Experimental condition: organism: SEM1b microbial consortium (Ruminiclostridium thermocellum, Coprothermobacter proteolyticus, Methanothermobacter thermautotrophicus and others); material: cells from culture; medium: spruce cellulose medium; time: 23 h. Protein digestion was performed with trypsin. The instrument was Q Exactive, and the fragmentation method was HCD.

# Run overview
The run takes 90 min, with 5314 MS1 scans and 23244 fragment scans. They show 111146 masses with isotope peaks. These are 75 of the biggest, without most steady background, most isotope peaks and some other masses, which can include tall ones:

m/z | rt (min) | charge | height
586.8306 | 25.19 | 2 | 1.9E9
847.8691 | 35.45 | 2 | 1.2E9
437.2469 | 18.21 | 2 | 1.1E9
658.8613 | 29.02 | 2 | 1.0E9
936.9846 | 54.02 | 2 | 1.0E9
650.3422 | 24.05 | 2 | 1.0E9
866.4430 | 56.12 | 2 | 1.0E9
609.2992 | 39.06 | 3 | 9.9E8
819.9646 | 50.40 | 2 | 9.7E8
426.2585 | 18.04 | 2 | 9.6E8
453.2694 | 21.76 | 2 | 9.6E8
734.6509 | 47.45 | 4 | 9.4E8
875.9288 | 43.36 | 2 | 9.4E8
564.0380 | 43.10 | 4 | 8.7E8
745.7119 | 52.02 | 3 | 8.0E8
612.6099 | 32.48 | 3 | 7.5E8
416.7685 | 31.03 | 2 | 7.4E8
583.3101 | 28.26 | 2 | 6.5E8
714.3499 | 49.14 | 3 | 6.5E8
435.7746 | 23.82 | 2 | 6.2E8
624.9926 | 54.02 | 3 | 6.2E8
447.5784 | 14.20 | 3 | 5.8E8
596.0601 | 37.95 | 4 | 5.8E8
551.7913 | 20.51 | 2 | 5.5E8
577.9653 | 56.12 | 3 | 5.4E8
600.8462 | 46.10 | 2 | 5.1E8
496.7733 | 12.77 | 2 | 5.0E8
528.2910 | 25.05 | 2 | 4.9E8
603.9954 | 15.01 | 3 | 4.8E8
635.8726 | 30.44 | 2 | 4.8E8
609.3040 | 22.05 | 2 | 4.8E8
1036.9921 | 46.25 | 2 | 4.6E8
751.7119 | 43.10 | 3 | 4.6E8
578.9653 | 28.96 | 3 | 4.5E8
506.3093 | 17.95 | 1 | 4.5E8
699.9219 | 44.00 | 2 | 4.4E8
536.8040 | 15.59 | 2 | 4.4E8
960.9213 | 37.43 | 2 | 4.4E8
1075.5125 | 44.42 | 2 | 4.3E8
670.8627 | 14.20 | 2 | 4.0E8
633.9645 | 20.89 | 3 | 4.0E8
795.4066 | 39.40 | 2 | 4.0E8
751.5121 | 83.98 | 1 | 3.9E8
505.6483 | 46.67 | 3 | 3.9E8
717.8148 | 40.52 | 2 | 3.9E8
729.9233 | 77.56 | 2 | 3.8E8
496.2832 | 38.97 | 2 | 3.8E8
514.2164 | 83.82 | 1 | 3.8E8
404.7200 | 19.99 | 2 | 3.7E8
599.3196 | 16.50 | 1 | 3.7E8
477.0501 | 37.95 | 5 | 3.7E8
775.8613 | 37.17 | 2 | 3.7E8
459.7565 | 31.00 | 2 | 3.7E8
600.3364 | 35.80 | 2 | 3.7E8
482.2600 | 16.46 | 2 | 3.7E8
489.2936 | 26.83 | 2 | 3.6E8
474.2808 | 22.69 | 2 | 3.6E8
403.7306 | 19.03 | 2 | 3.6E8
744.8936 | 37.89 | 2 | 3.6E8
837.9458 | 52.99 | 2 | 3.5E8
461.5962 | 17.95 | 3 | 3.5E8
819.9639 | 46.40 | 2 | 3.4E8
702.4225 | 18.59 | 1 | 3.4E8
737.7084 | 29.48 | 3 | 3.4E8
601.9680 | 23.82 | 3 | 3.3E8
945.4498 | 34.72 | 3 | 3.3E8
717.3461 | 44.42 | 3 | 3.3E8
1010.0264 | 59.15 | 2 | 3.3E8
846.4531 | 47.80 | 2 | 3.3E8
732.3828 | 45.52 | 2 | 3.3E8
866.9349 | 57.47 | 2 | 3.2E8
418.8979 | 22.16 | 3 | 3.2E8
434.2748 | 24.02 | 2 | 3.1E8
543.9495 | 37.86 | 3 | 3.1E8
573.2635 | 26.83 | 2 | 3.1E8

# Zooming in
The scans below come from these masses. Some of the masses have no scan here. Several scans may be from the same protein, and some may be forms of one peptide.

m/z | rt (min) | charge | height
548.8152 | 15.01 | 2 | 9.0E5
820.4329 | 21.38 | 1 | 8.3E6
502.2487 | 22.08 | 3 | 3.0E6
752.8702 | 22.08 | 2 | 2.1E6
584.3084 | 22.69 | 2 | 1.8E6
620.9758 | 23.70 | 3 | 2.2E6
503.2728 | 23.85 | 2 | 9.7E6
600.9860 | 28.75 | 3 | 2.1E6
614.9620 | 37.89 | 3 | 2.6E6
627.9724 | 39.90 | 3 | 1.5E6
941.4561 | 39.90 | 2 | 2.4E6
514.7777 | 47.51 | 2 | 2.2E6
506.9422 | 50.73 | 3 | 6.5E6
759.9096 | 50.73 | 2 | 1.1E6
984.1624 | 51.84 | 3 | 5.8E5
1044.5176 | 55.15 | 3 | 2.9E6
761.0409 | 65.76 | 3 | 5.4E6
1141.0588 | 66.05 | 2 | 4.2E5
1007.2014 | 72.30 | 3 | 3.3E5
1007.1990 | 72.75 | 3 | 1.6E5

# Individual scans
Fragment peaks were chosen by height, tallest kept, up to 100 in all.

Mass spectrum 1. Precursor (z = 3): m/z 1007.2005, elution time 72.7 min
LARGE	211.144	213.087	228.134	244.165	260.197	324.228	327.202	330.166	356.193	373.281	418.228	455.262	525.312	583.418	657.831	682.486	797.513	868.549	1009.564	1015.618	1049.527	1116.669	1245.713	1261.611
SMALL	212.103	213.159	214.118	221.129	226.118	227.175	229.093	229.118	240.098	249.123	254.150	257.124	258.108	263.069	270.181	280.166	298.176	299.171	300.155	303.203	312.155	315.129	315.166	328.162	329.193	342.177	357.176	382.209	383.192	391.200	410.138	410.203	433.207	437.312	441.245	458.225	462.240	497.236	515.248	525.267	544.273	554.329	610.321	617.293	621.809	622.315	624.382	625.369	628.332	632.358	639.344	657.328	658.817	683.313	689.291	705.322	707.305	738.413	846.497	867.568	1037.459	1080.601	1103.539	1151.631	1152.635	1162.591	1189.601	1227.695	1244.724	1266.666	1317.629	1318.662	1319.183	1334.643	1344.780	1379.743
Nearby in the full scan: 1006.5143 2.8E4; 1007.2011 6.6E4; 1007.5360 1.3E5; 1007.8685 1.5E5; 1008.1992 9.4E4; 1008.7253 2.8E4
Ions assigned:
  583.418 y5
  1245.713 y11
  324.228 internal PLI
  868.549 y8
  682.486 y6
  1116.669 y10
  260.197 y2
  1015.618 y9
  797.513 y7
  330.166 b3
  373.281 y3
  327.202 internal VLN
  1037.459 b9
  628.332 b6
  610.321 b6-H2O
  298.176 internal PTV
  312.155 b3-H2O
  342.177 internal LNN
  1344.780 y12
  299.171 internal QGL
  410.138 internal FDM(ox)
  441.245 internal VLNN
  515.248 b5
  433.207 internal GLFD
  1227.695 y11-H2O
  437.312 internal PLII
  328.162 internal NNV
  1334.643 b12
  497.236 b5-H2O
  357.176 internal VEQ
  639.344 internal PTVLNN
  315.129 internal EQG
  458.225 b4
  383.192 internal AN(deam)VP
  280.166 internal PTV-H2O
Putative peptide: TVEQGLFDM(ox)PTVLNNVETFAN(deam)VPLIIK
P(correct): 99%
Protein: NADH dehydrogenase (Quinone) (Cthe_0429, A3DCI8, Acetivibrio thermocellus)

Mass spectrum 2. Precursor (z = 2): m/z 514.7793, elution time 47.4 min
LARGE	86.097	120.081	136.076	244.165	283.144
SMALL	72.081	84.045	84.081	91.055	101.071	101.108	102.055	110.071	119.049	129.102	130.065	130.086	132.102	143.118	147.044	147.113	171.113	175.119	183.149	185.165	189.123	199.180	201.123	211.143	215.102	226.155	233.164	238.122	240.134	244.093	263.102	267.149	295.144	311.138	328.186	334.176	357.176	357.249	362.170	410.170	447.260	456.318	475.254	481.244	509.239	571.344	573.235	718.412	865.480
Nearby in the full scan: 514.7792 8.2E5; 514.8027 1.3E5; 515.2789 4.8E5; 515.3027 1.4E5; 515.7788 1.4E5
Ions assigned:
  136.076 imm. Y
  244.165 y2
  120.081 imm. F
  86.097 imm. L/I
  283.144 a2
  362.170 internal FDV
  72.081 imm. V
  129.102 y1-H2O
  84.081 imm. K-NH3
  147.113 y1
  226.155 y2-H2O
  718.412 y6
  263.102 internal FD
  410.170 internal FFD
  311.138 b2
  357.249 y3
  509.239 internal FFDV
  130.086 y1-NH3
  571.344 y5
  456.318 y4
  267.149 internal FF-CO
  101.108 imm. K
  865.480 y7
  215.102 internal DV
  475.254 internal FDVI
  295.144 internal FF
  328.186 internal DVI
  573.235 b4
  183.149 internal IP-CO
  211.143 internal IP
Putative peptide: YFFDVIPK
P(correct): 70%
Also possible: YFFDVLPK (prob. 30%)
Protein: Pyruvate:ferredoxin oxidoreductase (Cthe_3120, A3DK36, Acetivibrio thermocellus)

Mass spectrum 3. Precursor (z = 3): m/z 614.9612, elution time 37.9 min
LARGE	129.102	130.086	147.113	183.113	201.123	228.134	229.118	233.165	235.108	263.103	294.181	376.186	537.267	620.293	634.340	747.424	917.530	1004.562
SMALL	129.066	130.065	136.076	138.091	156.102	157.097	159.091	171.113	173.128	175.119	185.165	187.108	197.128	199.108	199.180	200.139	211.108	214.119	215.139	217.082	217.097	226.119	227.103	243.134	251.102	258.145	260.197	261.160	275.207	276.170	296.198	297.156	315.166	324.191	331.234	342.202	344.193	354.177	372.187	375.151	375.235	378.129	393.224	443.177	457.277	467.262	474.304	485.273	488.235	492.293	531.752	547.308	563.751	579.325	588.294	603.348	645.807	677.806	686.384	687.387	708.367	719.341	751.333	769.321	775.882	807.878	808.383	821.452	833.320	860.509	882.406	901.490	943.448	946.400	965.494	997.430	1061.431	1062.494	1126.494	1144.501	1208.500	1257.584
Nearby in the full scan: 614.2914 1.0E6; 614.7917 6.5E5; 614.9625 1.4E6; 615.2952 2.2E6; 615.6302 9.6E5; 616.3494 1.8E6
Ions assigned:
  201.123 a2
  294.181 y2
  129.102 y1-H2O
  229.118 b2
  147.113 y1
  376.186 internal IFD
  130.086 y1-NH3
  228.134 internal IGG
  620.293 y12^2+
  537.267 y5
  563.751 y11^2+
  751.333 y14^2+
  719.341 y14-CH4SO^2+
  677.806 y13^2+
  211.108 b2-H2O
  588.294 y12-CH4SO^2+
  645.807 y13-CH4SO^2+
  531.752 y11-CH4SO^2+
  324.191 b3-H2O
  1126.494 y11
  276.170 y2-H2O
  808.383 y15^2+ iso1
  1062.494 y11-CH4SO
  807.878 y15^2+
  775.882 y15-CH4SO^2+
  342.202 b3
Putative peptide: EVIFDIGGGM(ox)RN(deam)GADFK
P(correct): 98%
Protein: NADH dehydrogenase (Quinone) (Cthe_0429, A3DCI8, Acetivibrio thermocellus)

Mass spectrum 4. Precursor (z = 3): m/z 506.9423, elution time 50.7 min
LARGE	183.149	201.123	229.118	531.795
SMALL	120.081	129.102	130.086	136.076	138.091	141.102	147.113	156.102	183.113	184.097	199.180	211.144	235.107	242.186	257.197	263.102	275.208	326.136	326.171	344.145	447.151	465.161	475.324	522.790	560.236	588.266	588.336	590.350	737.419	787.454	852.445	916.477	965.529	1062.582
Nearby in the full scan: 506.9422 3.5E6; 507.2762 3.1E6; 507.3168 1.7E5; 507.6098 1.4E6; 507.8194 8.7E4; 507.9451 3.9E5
Ions assigned:
  201.123 a2
  531.795 y9^2+
  183.149 internal LP-CO
  229.118 b2
  852.445 y7
  129.102 y1-H2O
  344.145 b3
  326.171 internal DLP
  211.144 internal LP
  965.529 y8
  1062.582 y9
  120.081 imm. F
  147.113 y1
  737.419 y6
  275.208 y2
  130.086 y1-NH3
  475.324 y4
  590.350 y5
  588.266 internal PLDFD
  235.107 internal DF-CO
  263.102 internal DF
  522.790 y9-H2O^2+
  465.161 internal DFDS
  588.336 y10^2+
  242.186 internal LK
  326.136 b3-H2O
  257.197 y2-H2O
Putative peptide: DLDLPLDFDSLKK
P(correct): 99%
Protein: NADH dehydrogenase (Quinone) (Cthe_0429, A3DCI8, Acetivibrio thermocellus)

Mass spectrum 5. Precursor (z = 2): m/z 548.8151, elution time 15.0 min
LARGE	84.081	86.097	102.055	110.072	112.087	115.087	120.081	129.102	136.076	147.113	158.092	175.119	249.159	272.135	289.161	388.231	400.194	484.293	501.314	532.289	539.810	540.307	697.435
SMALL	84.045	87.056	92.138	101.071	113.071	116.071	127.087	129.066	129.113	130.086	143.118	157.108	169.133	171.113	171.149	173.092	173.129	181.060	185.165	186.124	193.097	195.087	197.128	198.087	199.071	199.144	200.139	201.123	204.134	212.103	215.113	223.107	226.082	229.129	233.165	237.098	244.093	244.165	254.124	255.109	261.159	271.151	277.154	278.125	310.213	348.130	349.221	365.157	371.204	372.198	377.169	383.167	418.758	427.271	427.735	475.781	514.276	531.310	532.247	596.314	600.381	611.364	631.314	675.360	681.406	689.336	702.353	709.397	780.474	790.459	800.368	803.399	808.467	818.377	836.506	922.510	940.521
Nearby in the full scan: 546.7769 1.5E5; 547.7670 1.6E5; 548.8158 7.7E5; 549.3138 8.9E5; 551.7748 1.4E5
Ions assigned:
  484.293 y9^2+
  697.435 y7
  540.307 precursor-H2O^2+ iso1
  86.097 imm. L/I
  539.810 precursor-H2O^2+
  175.119 y1
  272.135 y3-NH3
  400.194 b3
  112.087 imm. R-NH3
  158.092 y1-NH3
  289.161 y3
  388.231 y4
  501.314 y5
  102.055 a1
  226.082 b2-H2O
  197.128 internal PV
  84.045 imm. E-H2O
  169.133 internal PV-CO
  808.467 b7
  418.758 y8-NH3^2+
  349.221 y7^2+
  87.056 imm. N
  709.397 b6
  922.510 b9
  371.204 y4-NH3
  215.113 y2-NH3
  427.271 y8^2+
  372.198 a3
  780.474 a7
  244.093 b2
  596.314 b5
  157.108 y1-H2O
  383.167 b3-NH3
  600.381 y6
  475.781 y9-NH3^2+
  836.506 y8-NH3
  681.406 a6
  271.151 y3-H2O
  790.459 b7-H2O
  129.113 imm. R
  310.213 internal PVI
Putative peptide: ENRPVIVGGR
P(correct): 99%
Protein: Pyruvate:ferredoxin oxidoreductase (Cthe_3120, A3DK36, Acetivibrio thermocellus)

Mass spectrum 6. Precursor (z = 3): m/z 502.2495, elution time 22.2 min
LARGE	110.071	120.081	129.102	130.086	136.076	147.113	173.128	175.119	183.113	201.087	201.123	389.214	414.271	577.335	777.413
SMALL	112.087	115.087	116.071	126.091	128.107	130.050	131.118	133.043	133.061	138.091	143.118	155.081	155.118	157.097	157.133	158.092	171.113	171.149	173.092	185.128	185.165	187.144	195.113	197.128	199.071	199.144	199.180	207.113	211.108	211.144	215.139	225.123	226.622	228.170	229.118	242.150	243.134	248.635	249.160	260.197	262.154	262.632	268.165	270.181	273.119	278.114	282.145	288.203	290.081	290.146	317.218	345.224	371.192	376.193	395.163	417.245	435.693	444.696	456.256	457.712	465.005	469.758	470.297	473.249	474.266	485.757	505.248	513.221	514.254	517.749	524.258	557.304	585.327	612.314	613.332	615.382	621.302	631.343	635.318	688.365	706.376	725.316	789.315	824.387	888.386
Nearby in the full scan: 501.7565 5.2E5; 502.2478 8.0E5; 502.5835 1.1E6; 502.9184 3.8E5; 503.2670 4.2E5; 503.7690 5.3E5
Ions assigned:
  175.119 y1
  389.214 y3
  631.343 y5
  290.146 y2
  158.092 y1-NH3
  273.119 y2-NH3
  228.170 b2
  133.043 imm. C(cam)
  613.332 y5-H2O
  112.087 imm. R-NH3
  585.327 b5
  195.113 y3^2+
  211.144 b2-NH3
  470.297 b4
Putative peptide: VKLEDC(cam)EEIVDR
P(correct): 90%
Protein: NADH dehydrogenase (Quinone) (Cthe_0429, A3DCI8, Acetivibrio thermocellus)

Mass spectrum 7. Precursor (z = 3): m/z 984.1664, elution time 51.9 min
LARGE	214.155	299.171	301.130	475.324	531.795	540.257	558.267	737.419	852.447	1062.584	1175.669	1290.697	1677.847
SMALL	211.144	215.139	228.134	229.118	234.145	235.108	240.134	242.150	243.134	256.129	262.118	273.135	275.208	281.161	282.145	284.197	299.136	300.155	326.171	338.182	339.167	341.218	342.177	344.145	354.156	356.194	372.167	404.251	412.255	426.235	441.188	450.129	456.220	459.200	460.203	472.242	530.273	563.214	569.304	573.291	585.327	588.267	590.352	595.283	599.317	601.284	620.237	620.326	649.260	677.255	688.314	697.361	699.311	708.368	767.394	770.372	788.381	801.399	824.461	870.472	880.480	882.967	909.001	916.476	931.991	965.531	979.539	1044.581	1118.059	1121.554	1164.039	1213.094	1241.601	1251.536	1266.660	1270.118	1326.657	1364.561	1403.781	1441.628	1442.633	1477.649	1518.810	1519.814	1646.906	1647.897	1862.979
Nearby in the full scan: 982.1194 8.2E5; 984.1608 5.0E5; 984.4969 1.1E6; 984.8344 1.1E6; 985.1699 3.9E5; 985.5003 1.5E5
Relative to scan 4, the neutral mass is about 1431.67 Da heavier. Shared peaks include that scan's y2, y4, y5, y6, y7, y8, y9 and y9^2+.
Ions assigned:
  299.171 b3
  1062.584 y9
  1175.669 y10
  531.795 y9^2+
  475.324 y4
  737.419 y6
  852.447 y7
  214.155 internal QI-CO
  1290.697 y11
  1862.979 y16
  228.134 internal VQ
  1270.118 y24^2+
  1519.814 y13 iso1
  326.171 internal DLP
  275.208 y2
  450.129 internal PSGGC(triox)
  242.150 internal QI
  931.991 y16^2+
  563.214 internal PSGGC(triox)L
  1518.810 y13
  590.352 y5
  460.203 internal SEKD
  965.531 y8
  1403.781 y12
  1647.897 y14 iso1
  229.118 internal DL
  1213.094 y22^2+
  588.267 internal PLDFD
  412.255 b4
  1326.657 y25^2+
  211.144 internal LP
  1241.601 y23^2+
  1646.906 y14
  299.136 internal GGPS
  472.242 internal KDLD
  282.145 b3-NH3
  1044.581 y9-H2O
  341.218 internal VQI
  356.194 internal QIGG
  344.145 internal DLD
  281.161 b3-H2O
Putative peptide: AVQIGGPSGGC(triox)LSEKDLDLPLDFDSLKK
P(correct): 80%
Also possible: anything else (prob. 20%)
Protein: NADH dehydrogenase (Quinone) (Cthe_0429, A3DCI8, Acetivibrio thermocellus), if the peptide is right

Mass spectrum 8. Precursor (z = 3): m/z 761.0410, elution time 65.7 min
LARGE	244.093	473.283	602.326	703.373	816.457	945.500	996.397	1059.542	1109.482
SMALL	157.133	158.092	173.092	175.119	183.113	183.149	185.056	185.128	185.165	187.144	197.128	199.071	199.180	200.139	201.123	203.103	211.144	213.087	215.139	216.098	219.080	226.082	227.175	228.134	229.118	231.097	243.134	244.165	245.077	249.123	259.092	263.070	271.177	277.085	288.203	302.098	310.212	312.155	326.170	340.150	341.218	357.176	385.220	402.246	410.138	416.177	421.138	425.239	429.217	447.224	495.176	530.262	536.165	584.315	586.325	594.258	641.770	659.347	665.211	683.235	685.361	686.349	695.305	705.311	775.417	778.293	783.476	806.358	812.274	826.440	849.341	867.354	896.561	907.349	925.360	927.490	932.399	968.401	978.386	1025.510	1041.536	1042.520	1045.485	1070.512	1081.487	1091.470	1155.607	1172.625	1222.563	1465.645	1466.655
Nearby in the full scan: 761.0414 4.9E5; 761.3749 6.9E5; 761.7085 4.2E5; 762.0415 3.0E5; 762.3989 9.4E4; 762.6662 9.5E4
Ions assigned:
  703.373 y6
  816.457 y7
  1059.542 y9
  473.283 y4
  602.326 y5
  996.397 b9
  244.093 internal NE
  945.500 y8
  1109.482 b10
  228.134 internal IN
  175.119 y1
  226.082 internal NE-H2O
  157.133 a2
  357.176 internal INE
  185.128 b2
  402.246 y3
  1172.625 y10
  978.386 b9-H2O
  215.139 internal IT
  1091.470 b10-H2O
  216.098 internal NE-CO
  243.134 internal EI
  867.354 b8
  1042.520 y9-NH3
  197.128 internal IT-H2O
  288.203 y2
  231.097 internal TE
  594.258 b5
  410.138 internal FDM(ox)
  849.341 b8-H2O
  245.077 internal DE
  1155.607 y10-NH3
  263.070 internal DM(ox)
  932.399 b9-CH4SO
  1222.563 b11
  385.220 y3-NH3
  200.139 internal IN-CO
  203.103 internal TE-CO
  1045.485 b10-CH4SO
  1466.655 b13 iso1
  1081.487 a10
  271.177 y2-NH3
  187.144 internal IT-CO
  447.224 b4
  530.262 b5-CH4SO
  158.092 y1-NH3
  927.490 y8-H2O
  685.361 y6-H2O
  686.349 y6-NH3
  199.180 internal II-CO
  584.315 y5-H2O
  1041.536 y9-H2O
  341.218 internal IIN
  1465.645 b13
  695.305 b6
  227.175 internal II
  213.087 internal TE-H2O
  416.177 internal TEAN
  429.217 b4-H2O
  302.098 internal GDE
  968.401 a9
  421.138 internal DM(ox)TG
Putative peptide: ALFDM(ox)TGDEIINEITEANLR
P(correct): 99%
Protein: NADH dehydrogenase (Quinone) (Cthe_0429, A3DCI8, Acetivibrio thermocellus)

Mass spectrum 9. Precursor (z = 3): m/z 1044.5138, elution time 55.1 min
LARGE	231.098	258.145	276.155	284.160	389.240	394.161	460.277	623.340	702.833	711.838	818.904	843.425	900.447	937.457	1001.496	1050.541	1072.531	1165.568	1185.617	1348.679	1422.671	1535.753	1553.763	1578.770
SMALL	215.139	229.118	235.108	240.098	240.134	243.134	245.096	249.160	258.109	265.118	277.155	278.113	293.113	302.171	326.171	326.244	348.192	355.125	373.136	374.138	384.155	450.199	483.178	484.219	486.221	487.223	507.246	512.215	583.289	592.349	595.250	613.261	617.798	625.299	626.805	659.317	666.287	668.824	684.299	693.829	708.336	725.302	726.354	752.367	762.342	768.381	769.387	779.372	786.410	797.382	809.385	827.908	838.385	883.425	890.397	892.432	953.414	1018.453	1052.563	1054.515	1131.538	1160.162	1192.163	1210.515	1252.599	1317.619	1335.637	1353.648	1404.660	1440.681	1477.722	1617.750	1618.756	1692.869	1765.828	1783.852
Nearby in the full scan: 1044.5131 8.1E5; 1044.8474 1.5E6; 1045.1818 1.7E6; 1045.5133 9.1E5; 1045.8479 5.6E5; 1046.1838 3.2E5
Ions assigned:
  1072.531 y10
  900.447 y8
  1001.496 y9
  1185.617 y11
  460.277 y4
  1050.541 b9
  1165.568 b10
  937.457 b8
  389.240 y3
  843.425 y7
  1348.679 y12
  623.340 y5
  231.098 internal TE
  1422.671 b13-H2O
  394.161 internal TEY
  258.145 y2-H2O
  276.155 y2
  1553.763 b14
  1578.770 y14
  711.838 b13-H2O^2+
  1535.753 b14-H2O
  818.904 b15-H2O^2+
  284.160 internal TSI-H2O
  249.160 internal YL-CO
  1440.681 b13
  1477.722 y13
  215.139 internal IT
  277.155 internal YL
  583.289 b10^2+
  1054.515 y10-H2O
  1335.637 b12-H2O
  243.134 internal LE
  1252.599 b11
  883.425 y8-NH3
  827.908 b15^2+
  1783.852 b16
  1353.648 b12
  626.805 b11^2+
  293.113 internal EY
  786.410 y6
  507.246 internal ITEY
  592.349 b5
  892.432 b16^2+
  278.113 internal GGY
  348.192 internal YLA
  229.118 internal ID
  1765.828 b16-H2O
  235.108 internal YA
  265.118 internal EY-CO
  384.155 internal GYY
  617.798 b11-H2O^2+
  483.178 internal HC(cam)GQ
  302.171 internal TSI
  326.244 b3
Putative peptide: LVLEHC(cam)GQIDSTSITEYLATGGYYALEK
P(correct): 99%
Protein: NADH dehydrogenase (Quinone) (Cthe_0429, A3DCI8, Acetivibrio thermocellus)
Likely co-fragmented peptide: TGKPVTLDELQAIFPM(ox)ELIQQENSQER [z=3] - y6 762.342, y7 890.397, y8 1018.453, y9 1131.538, y13 1617.750

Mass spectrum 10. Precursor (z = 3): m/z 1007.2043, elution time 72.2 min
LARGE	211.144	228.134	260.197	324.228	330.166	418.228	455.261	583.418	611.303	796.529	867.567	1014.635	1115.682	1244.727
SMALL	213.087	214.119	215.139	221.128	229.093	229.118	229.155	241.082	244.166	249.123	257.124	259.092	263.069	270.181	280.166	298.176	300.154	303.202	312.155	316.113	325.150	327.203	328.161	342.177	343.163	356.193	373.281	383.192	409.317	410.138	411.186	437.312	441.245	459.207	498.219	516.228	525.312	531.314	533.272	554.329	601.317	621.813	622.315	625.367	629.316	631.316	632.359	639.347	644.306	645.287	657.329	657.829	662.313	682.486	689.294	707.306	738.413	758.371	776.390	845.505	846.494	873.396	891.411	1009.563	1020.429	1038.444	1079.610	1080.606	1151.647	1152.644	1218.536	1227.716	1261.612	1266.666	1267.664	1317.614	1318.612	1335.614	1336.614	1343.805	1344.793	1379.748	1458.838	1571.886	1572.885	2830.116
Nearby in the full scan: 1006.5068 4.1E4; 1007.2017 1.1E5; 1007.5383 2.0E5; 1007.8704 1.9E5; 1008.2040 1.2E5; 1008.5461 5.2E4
The same precursor as scan 1 and at about the same time. A modification may sit on another residue here, which would move the fragments between the two sites. The peaks in common include that scan's b3, y2, y3, y5 and y6.
Ions assigned:
  583.418 y5
  1244.727 y11
  867.567 y8
  324.228 internal PLI
  1115.682 y10
  260.197 y2
  211.144 internal PL
  796.529 y7
  1014.635 y9
  330.166 b3
  228.134 internal LN
  611.303 b6-H2O
  229.093 internal NN
  1038.444 b9
  682.486 y6
  629.316 b6
  229.118 internal VE
  373.281 y3
  498.219 b5-H2O
  410.138 internal FDM(ox)
  437.312 internal PLII
  891.411 b8
  316.113 internal EQ(deam)G
  259.092 internal EQ(deam)
  328.161 internal NNV
  221.128 internal TF-CO
  298.176 internal PTV
  516.228 b5
  342.177 internal LNN
  1343.805 y12
  639.347 internal PTVLNN
  1318.612 b12-H2O iso1
  1317.614 b12-H2O
  1572.885 y14 iso1
  241.082 internal EQ(deam)-H2O
  214.119 internal NV
  280.166 internal PTV-H2O
  1571.886 y14
  263.069 internal DM(ox)
  312.155 b3-H2O
  249.123 internal TF
  873.396 b8-H2O
  1020.429 b9-H2O
  758.371 b7-H2O
  1336.614 b12 iso1
  1335.614 b12
  327.203 internal VLN
  459.207 b4
  300.154 internal Q(deam)GL
  441.245 internal VLNN
  601.317 a6
  1218.536 b11-H2O
  776.390 b7
  343.163 internal NVE
  325.150 internal NVE-H2O
Putative peptide: TVEQ(deam)GLFDM(ox)PTVLNNVETFANVPLIIK
P(correct): 99%
Protein: NADH dehydrogenase (Quinone) (Cthe_0429, A3DCI8, Acetivibrio thermocellus)

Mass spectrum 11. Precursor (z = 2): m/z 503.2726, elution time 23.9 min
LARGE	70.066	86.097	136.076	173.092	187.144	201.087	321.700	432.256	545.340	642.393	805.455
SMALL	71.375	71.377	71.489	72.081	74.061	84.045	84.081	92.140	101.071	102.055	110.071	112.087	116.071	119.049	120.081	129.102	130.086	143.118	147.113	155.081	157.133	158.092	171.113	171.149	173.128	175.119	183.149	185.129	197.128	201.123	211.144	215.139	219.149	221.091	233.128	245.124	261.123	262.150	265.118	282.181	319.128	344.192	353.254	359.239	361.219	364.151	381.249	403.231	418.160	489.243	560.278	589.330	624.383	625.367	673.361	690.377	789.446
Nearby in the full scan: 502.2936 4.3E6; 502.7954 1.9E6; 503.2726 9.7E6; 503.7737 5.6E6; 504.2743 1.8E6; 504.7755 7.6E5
Ions assigned:
  136.076 imm. Y
  642.393 y6
  201.087 b2
  321.700 y6^2+
  173.092 a2
  86.097 imm. L/I
  70.066 imm. P
  432.256 y4
  545.340 y5
  805.455 y7
  183.149 internal PL-CO
  102.055 imm. E
  72.081 imm. V
  175.119 y1
  211.144 internal PL
  282.181 internal PLA
  403.231 y7^2+
  361.219 y3
  262.150 y2
  261.123 internal YP
  233.128 internal YP-CO
  84.045 imm. E-H2O
  245.124 y2-NH3
  157.133 internal LA-CO
  143.118 internal AV-CO
  185.129 internal LA
  364.151 b3
  158.092 y1-NH3
  625.367 y6-NH3
  381.249 internal PLAV
  624.383 y6-H2O
  112.087 imm. R-NH3
  171.113 internal AV
  344.192 y3-NH3
Putative peptide: AEYPLAVSR
P(correct): 99%
Protein: NADH dehydrogenase (Quinone) (Cthe_0429, A3DCI8, Acetivibrio thermocellus)
Likely co-fragmented peptide: TIVTTELAR [z=2] - b2 215.139, y3 359.239, y5 589.330, y6 690.377, y7 789.446

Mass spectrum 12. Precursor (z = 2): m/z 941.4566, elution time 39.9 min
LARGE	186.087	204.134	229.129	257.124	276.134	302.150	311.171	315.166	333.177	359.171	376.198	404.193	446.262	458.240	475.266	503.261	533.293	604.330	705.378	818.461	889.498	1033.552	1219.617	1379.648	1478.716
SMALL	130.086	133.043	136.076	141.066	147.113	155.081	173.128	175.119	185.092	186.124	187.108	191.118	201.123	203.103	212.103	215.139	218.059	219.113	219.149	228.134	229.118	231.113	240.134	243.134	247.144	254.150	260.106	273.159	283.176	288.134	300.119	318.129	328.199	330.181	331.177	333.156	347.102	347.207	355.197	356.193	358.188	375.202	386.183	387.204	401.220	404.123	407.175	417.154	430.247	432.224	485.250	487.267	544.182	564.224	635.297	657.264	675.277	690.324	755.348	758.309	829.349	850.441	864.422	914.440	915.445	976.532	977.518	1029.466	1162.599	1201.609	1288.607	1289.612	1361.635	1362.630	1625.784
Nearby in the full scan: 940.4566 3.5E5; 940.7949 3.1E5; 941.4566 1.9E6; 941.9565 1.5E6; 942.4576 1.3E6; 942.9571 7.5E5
Ions assigned:
  1379.648 y14
  1219.617 y13
  257.124 b4
  404.193 b5
  376.198 a5
  1033.552 y11
  705.378 y7
  533.293 y5
  229.129 a4
  1478.716 y15
  186.087 b3
  204.134 y2
  604.330 y6
  333.177 y3
  475.266 a6
  315.166 y3-H2O
  818.461 y8
  276.134 internal GAF
  503.261 b6
  889.498 y9
  446.262 y4
  219.149 internal FV-CO
  1162.599 y12
  1362.630 y14-NH3
  976.532 y10
  485.250 b6-H2O
  347.102 internal C(cam)GE
  147.113 y1
  1625.784 y16
  130.086 y1-NH3
  1361.635 y14-H2O
  201.123 internal SI
  1201.609 y13-H2O
  375.202 internal GAFV
  133.043 imm. C(cam)
  219.113 internal AF
  218.059 internal C(cam)G
  260.106 internal VC(cam)
  247.144 internal FV
  187.108 y2-NH3
  404.123 internal C(cam)GEG
  186.124 y2-H2O
  191.118 internal AF-CO
  173.128 internal SI-CO
  407.175 internal FVC(cam)
  215.139 internal LT
  243.134 internal IE
  386.183 b5-H2O
  690.324 y14^2+
Putative peptide: GAGAFVC(cam)GEGSALTASIEGK
P(correct): 99%
Protein: NADH dehydrogenase (Quinone) (Cthe_0429, A3DCI8, Acetivibrio thermocellus)

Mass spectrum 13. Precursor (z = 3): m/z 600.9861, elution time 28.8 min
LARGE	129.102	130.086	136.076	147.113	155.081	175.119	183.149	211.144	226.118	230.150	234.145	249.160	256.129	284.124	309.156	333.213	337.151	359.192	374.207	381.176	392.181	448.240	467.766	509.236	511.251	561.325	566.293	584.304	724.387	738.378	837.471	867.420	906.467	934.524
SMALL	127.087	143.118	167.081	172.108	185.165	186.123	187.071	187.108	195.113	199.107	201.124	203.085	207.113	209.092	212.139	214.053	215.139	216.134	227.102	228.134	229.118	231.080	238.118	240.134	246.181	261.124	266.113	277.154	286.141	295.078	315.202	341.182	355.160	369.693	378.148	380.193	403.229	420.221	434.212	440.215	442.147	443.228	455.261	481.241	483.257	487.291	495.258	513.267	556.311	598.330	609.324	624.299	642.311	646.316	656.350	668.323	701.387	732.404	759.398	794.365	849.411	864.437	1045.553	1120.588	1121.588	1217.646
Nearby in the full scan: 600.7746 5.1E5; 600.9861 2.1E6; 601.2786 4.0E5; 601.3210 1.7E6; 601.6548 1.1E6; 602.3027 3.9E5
Ions assigned:
  934.524 y8
  724.387 y6
  284.124 internal EPG
  183.149 internal PL-CO
  467.766 y8^2+
  584.304 b6
  129.102 y1-H2O
  136.076 imm. Y
  837.471 y7
  155.081 internal PG
  867.420 b9
  234.145 y2
  211.144 internal PL
  561.325 y5
  509.236 internal PGAPGE
  448.240 y4
  333.213 y3
  230.150 b2
  147.113 y1
  392.181 internal YLD
  359.192 b3
  226.118 internal PGA
  381.176 internal PGEP
  374.207 internal PLY
  566.293 b6-H2O
  130.086 y1-NH3
  738.378 b8
  249.160 internal LY-CO
  341.182 b7^2+
  609.324 y11^2+
  513.267 b5
  849.411 b9-H2O
  434.212 b9^2+
  277.154 internal LY
  209.092 internal EP-H2O
  227.102 internal EP
  556.311 a6
  355.160 internal EPGA
  369.693 b8^2+
  216.134 y2-H2O
  1121.588 y10 iso1
  701.387 internal PLYLDV
  1120.588 y10
  127.087 internal PG-CO
  201.124 internal LD-CO
  487.291 internal PLYL
  212.139 b2-H2O
  187.108 internal VS
  495.258 b5-H2O
  315.202 y3-H2O
  380.193 internal PGAPG
  187.071 internal GE
  199.107 internal EP-CO
  266.113 internal EPG-H2O
  1217.646 y11
  1045.553 y9-H2O
  229.118 internal LD
Putative peptide: TKEPGAPGEPLYLDVSK
P(correct): 99%
Protein: Pyruvate:ferredoxin oxidoreductase (Cthe_3120, A3DK36, Acetivibrio thermocellus)

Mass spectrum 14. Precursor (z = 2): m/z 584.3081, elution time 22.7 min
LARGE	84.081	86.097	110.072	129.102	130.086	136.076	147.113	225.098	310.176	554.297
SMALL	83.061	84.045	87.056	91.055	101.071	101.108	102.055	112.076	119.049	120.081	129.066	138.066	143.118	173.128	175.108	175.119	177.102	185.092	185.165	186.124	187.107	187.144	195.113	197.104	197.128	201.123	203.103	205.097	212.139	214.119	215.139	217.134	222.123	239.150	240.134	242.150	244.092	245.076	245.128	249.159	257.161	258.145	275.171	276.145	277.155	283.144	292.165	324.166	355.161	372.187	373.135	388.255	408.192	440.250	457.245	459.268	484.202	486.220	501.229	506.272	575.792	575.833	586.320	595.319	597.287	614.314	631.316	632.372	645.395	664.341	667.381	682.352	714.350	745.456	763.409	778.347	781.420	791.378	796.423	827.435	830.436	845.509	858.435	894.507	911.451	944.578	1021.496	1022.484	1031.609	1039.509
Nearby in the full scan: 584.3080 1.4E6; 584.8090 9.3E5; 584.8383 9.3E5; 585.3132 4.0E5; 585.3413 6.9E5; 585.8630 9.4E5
Ions assigned:
  84.081 imm. K-NH3
  129.102 y1-H2O
  136.076 imm. Y
  86.097 imm. L/I
  147.113 y1
  554.297 y4
  310.176 y2
  130.086 y1-NH3
  120.081 imm. F
  614.314 b5
  245.128 internal PF
  240.134 b2-NH3
  101.071 imm. Q
  257.161 b2
  84.045 imm. E-H2O
  911.451 y7
  101.108 a1
  858.435 b7
  239.150 b2-H2O
  408.192 internal PFY
  1039.509 y8
  373.135 internal QDE
  217.134 internal PF-CO
  102.055 imm. E
  597.287 b5-NH3
  1022.484 y8-NH3
  575.792 precursor-NH3^2+
  457.245 y3
  292.165 y2-H2O
  586.320 a5
  1021.496 b8
  667.381 y5
  372.187 b3
  796.423 y6
  501.229 b4
  486.220 internal QDEI
  484.202 b4-NH3
  245.076 internal DE
  830.436 a7
  244.092 internal QD
  355.161 b3-NH3
Putative peptide: KQDEIPFYK
P(correct): 99%
Protein: NADH dehydrogenase (Quinone) (Cthe_0429, A3DCI8, Acetivibrio thermocellus)

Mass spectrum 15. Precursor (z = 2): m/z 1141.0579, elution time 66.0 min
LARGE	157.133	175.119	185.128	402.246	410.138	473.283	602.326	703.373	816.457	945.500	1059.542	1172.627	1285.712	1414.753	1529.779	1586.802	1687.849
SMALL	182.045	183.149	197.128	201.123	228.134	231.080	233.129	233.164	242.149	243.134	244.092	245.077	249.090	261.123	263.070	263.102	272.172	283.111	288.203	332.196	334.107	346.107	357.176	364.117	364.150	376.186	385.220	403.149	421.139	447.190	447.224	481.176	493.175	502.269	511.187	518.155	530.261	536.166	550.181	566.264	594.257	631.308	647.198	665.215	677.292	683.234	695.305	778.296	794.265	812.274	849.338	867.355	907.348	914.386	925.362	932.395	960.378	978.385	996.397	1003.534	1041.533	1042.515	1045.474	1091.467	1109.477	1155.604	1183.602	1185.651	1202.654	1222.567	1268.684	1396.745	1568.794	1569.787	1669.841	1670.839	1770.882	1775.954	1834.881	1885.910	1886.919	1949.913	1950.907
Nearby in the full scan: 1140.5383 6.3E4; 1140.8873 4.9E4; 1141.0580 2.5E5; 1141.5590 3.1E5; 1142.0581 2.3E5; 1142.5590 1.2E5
Same neutral mass as scan 8, in a different charge state and at about the same time. Shared peaks include scan 8's y3, y4, y5, y6, y7, y8, y9 and y10.
Ions assigned:
  1172.627 y10
  1059.542 y9
  703.373 y6
  1586.802 y14
  473.283 y4
  1687.849 y15
  1285.712 y11
  816.457 y7
  1414.753 y12
  402.246 y3
  602.326 y5
  945.500 y8
  185.128 b2
  175.119 y1
  1529.779 y13
  157.133 a2
  410.138 internal FDM(ox)
  263.070 internal DM(ox)
  288.203 y2
  447.224 b4
  1670.839 y15-H2O iso1
  996.397 b9
  1396.745 y12-H2O
  249.090 internal M(ox)T
  978.385 b9-H2O
  1109.477 b10
  1155.604 y10-NH3
  1042.515 y9-NH3
  263.102 internal FD
  867.355 b8
  1886.919 y17-CH4SO iso1
  631.308 b6-CH4SO
  1669.841 y15-H2O
  421.139 internal DM(ox)TG
  594.257 b5
  695.305 b6
  1569.787 y14-NH3
  376.186 internal LFD
  1885.910 y17-CH4SO
  1950.907 y17 iso1
  364.117 internal DM(ox)T
  244.092 internal NE
  332.196 b3
  677.292 b6-H2O
  1770.882 y16-CH4SO
  566.264 a5
  1834.881 y16
  849.338 b8-H2O
  1568.794 y14-H2O
  1091.467 b10-H2O
  346.107 internal DM(ox)T-H2O
  530.261 b5-CH4SO
  1041.533 y9-H2O
  231.080 internal M(ox)T-H2O
  385.220 y3-NH3
  357.176 internal INE
  511.187 internal FDM(ox)T
  1949.913 y17
  932.395 b9-CH4SO
  243.134 internal EI
  1268.684 y11-NH3
  1222.567 b11
  228.134 internal IN
  245.077 internal DE
Putative peptide: ALFDM(ox)TGDEIINEITEANLR
P(correct): 99%
Protein: NADH dehydrogenase (Quinone) (Cthe_0429, A3DCI8, Acetivibrio thermocellus)

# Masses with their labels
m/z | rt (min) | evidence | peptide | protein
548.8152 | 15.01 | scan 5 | ENRPVIVGGR | Pyruvate:ferredoxin oxidoreductase (A3DK36)
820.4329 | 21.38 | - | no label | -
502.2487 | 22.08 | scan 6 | VKLEDC(cam)EEIVDR | NADH dehydrogenase (Quinone) (A3DCI8)
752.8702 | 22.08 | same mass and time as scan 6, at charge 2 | VKLEDC(cam)EEIVDR | NADH dehydrogenase (Quinone) (A3DCI8)
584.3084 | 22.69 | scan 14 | KQDEIPFYK | NADH dehydrogenase (Quinone) (A3DCI8)
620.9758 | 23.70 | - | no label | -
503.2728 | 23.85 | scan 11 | AEYPLAVSR | NADH dehydrogenase (Quinone) (A3DCI8)
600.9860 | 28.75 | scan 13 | TKEPGAPGEPLYLDVSK | Pyruvate:ferredoxin oxidoreductase (A3DK36)
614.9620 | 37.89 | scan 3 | EVIFDIGGGM(ox)RN(deam)GADFK | NADH dehydrogenase (Quinone) (A3DCI8)
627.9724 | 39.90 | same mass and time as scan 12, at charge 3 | GAGAFVC(cam)GEGSALTASIEGK | NADH dehydrogenase (Quinone) (A3DCI8)
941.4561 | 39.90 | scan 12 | GAGAFVC(cam)GEGSALTASIEGK | NADH dehydrogenase (Quinone) (A3DCI8)
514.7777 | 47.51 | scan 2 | YFFDVIPK (I or L uncertain) | Pyruvate:ferredoxin oxidoreductase (A3DK36)
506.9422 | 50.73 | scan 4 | DLDLPLDFDSLKK | NADH dehydrogenase (Quinone) (A3DCI8)
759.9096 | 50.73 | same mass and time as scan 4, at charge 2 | DLDLPLDFDSLKK | NADH dehydrogenase (Quinone) (A3DCI8)
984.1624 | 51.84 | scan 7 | AVQIGGPSGGC(triox)LSEKDLDLPLDFDSLKK (uncertain) | NADH dehydrogenase (Quinone) (A3DCI8), if the peptide is right
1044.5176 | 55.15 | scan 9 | LVLEHC(cam)GQIDSTSITEYLATGGYYALEK | NADH dehydrogenase (Quinone) (A3DCI8)
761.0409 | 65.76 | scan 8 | ALFDM(ox)TGDEIINEITEANLR | NADH dehydrogenase (Quinone) (A3DCI8)
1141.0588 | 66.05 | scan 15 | ALFDM(ox)TGDEIINEITEANLR | NADH dehydrogenase (Quinone) (A3DCI8)
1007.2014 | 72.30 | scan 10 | TVEQ(deam)GLFDM(ox)PTVLNNVETFANVPLIIK | NADH dehydrogenase (Quinone) (A3DCI8)
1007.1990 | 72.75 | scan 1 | TVEQGLFDM(ox)PTVLNNVETFAN(deam)VPLIIK | NADH dehydrogenase (Quinone) (A3DCI8)

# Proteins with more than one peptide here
- Scans 1, 3, 4, 6, 8, 9, 10, 11, 12, 14 and 15: 9 peptides of NADH dehydrogenase (Quinone) (Cthe_0429, A3DCI8, Acetivibrio thermocellus). These scans cover residues 99-110, 132-140, 145-192, 265-273, 305-324, 335-361, 403-419 and 435-447 of its 624 residues. Scan 7 may belong here too.
- Scans 2, 5 and 13: 3 peptides of Pyruvate:ferredoxin oxidoreductase (Cthe_3120, A3DK36, Acetivibrio thermocellus). These scans cover residues 314-321, 332-348 and 354-363 of its 1178 residues.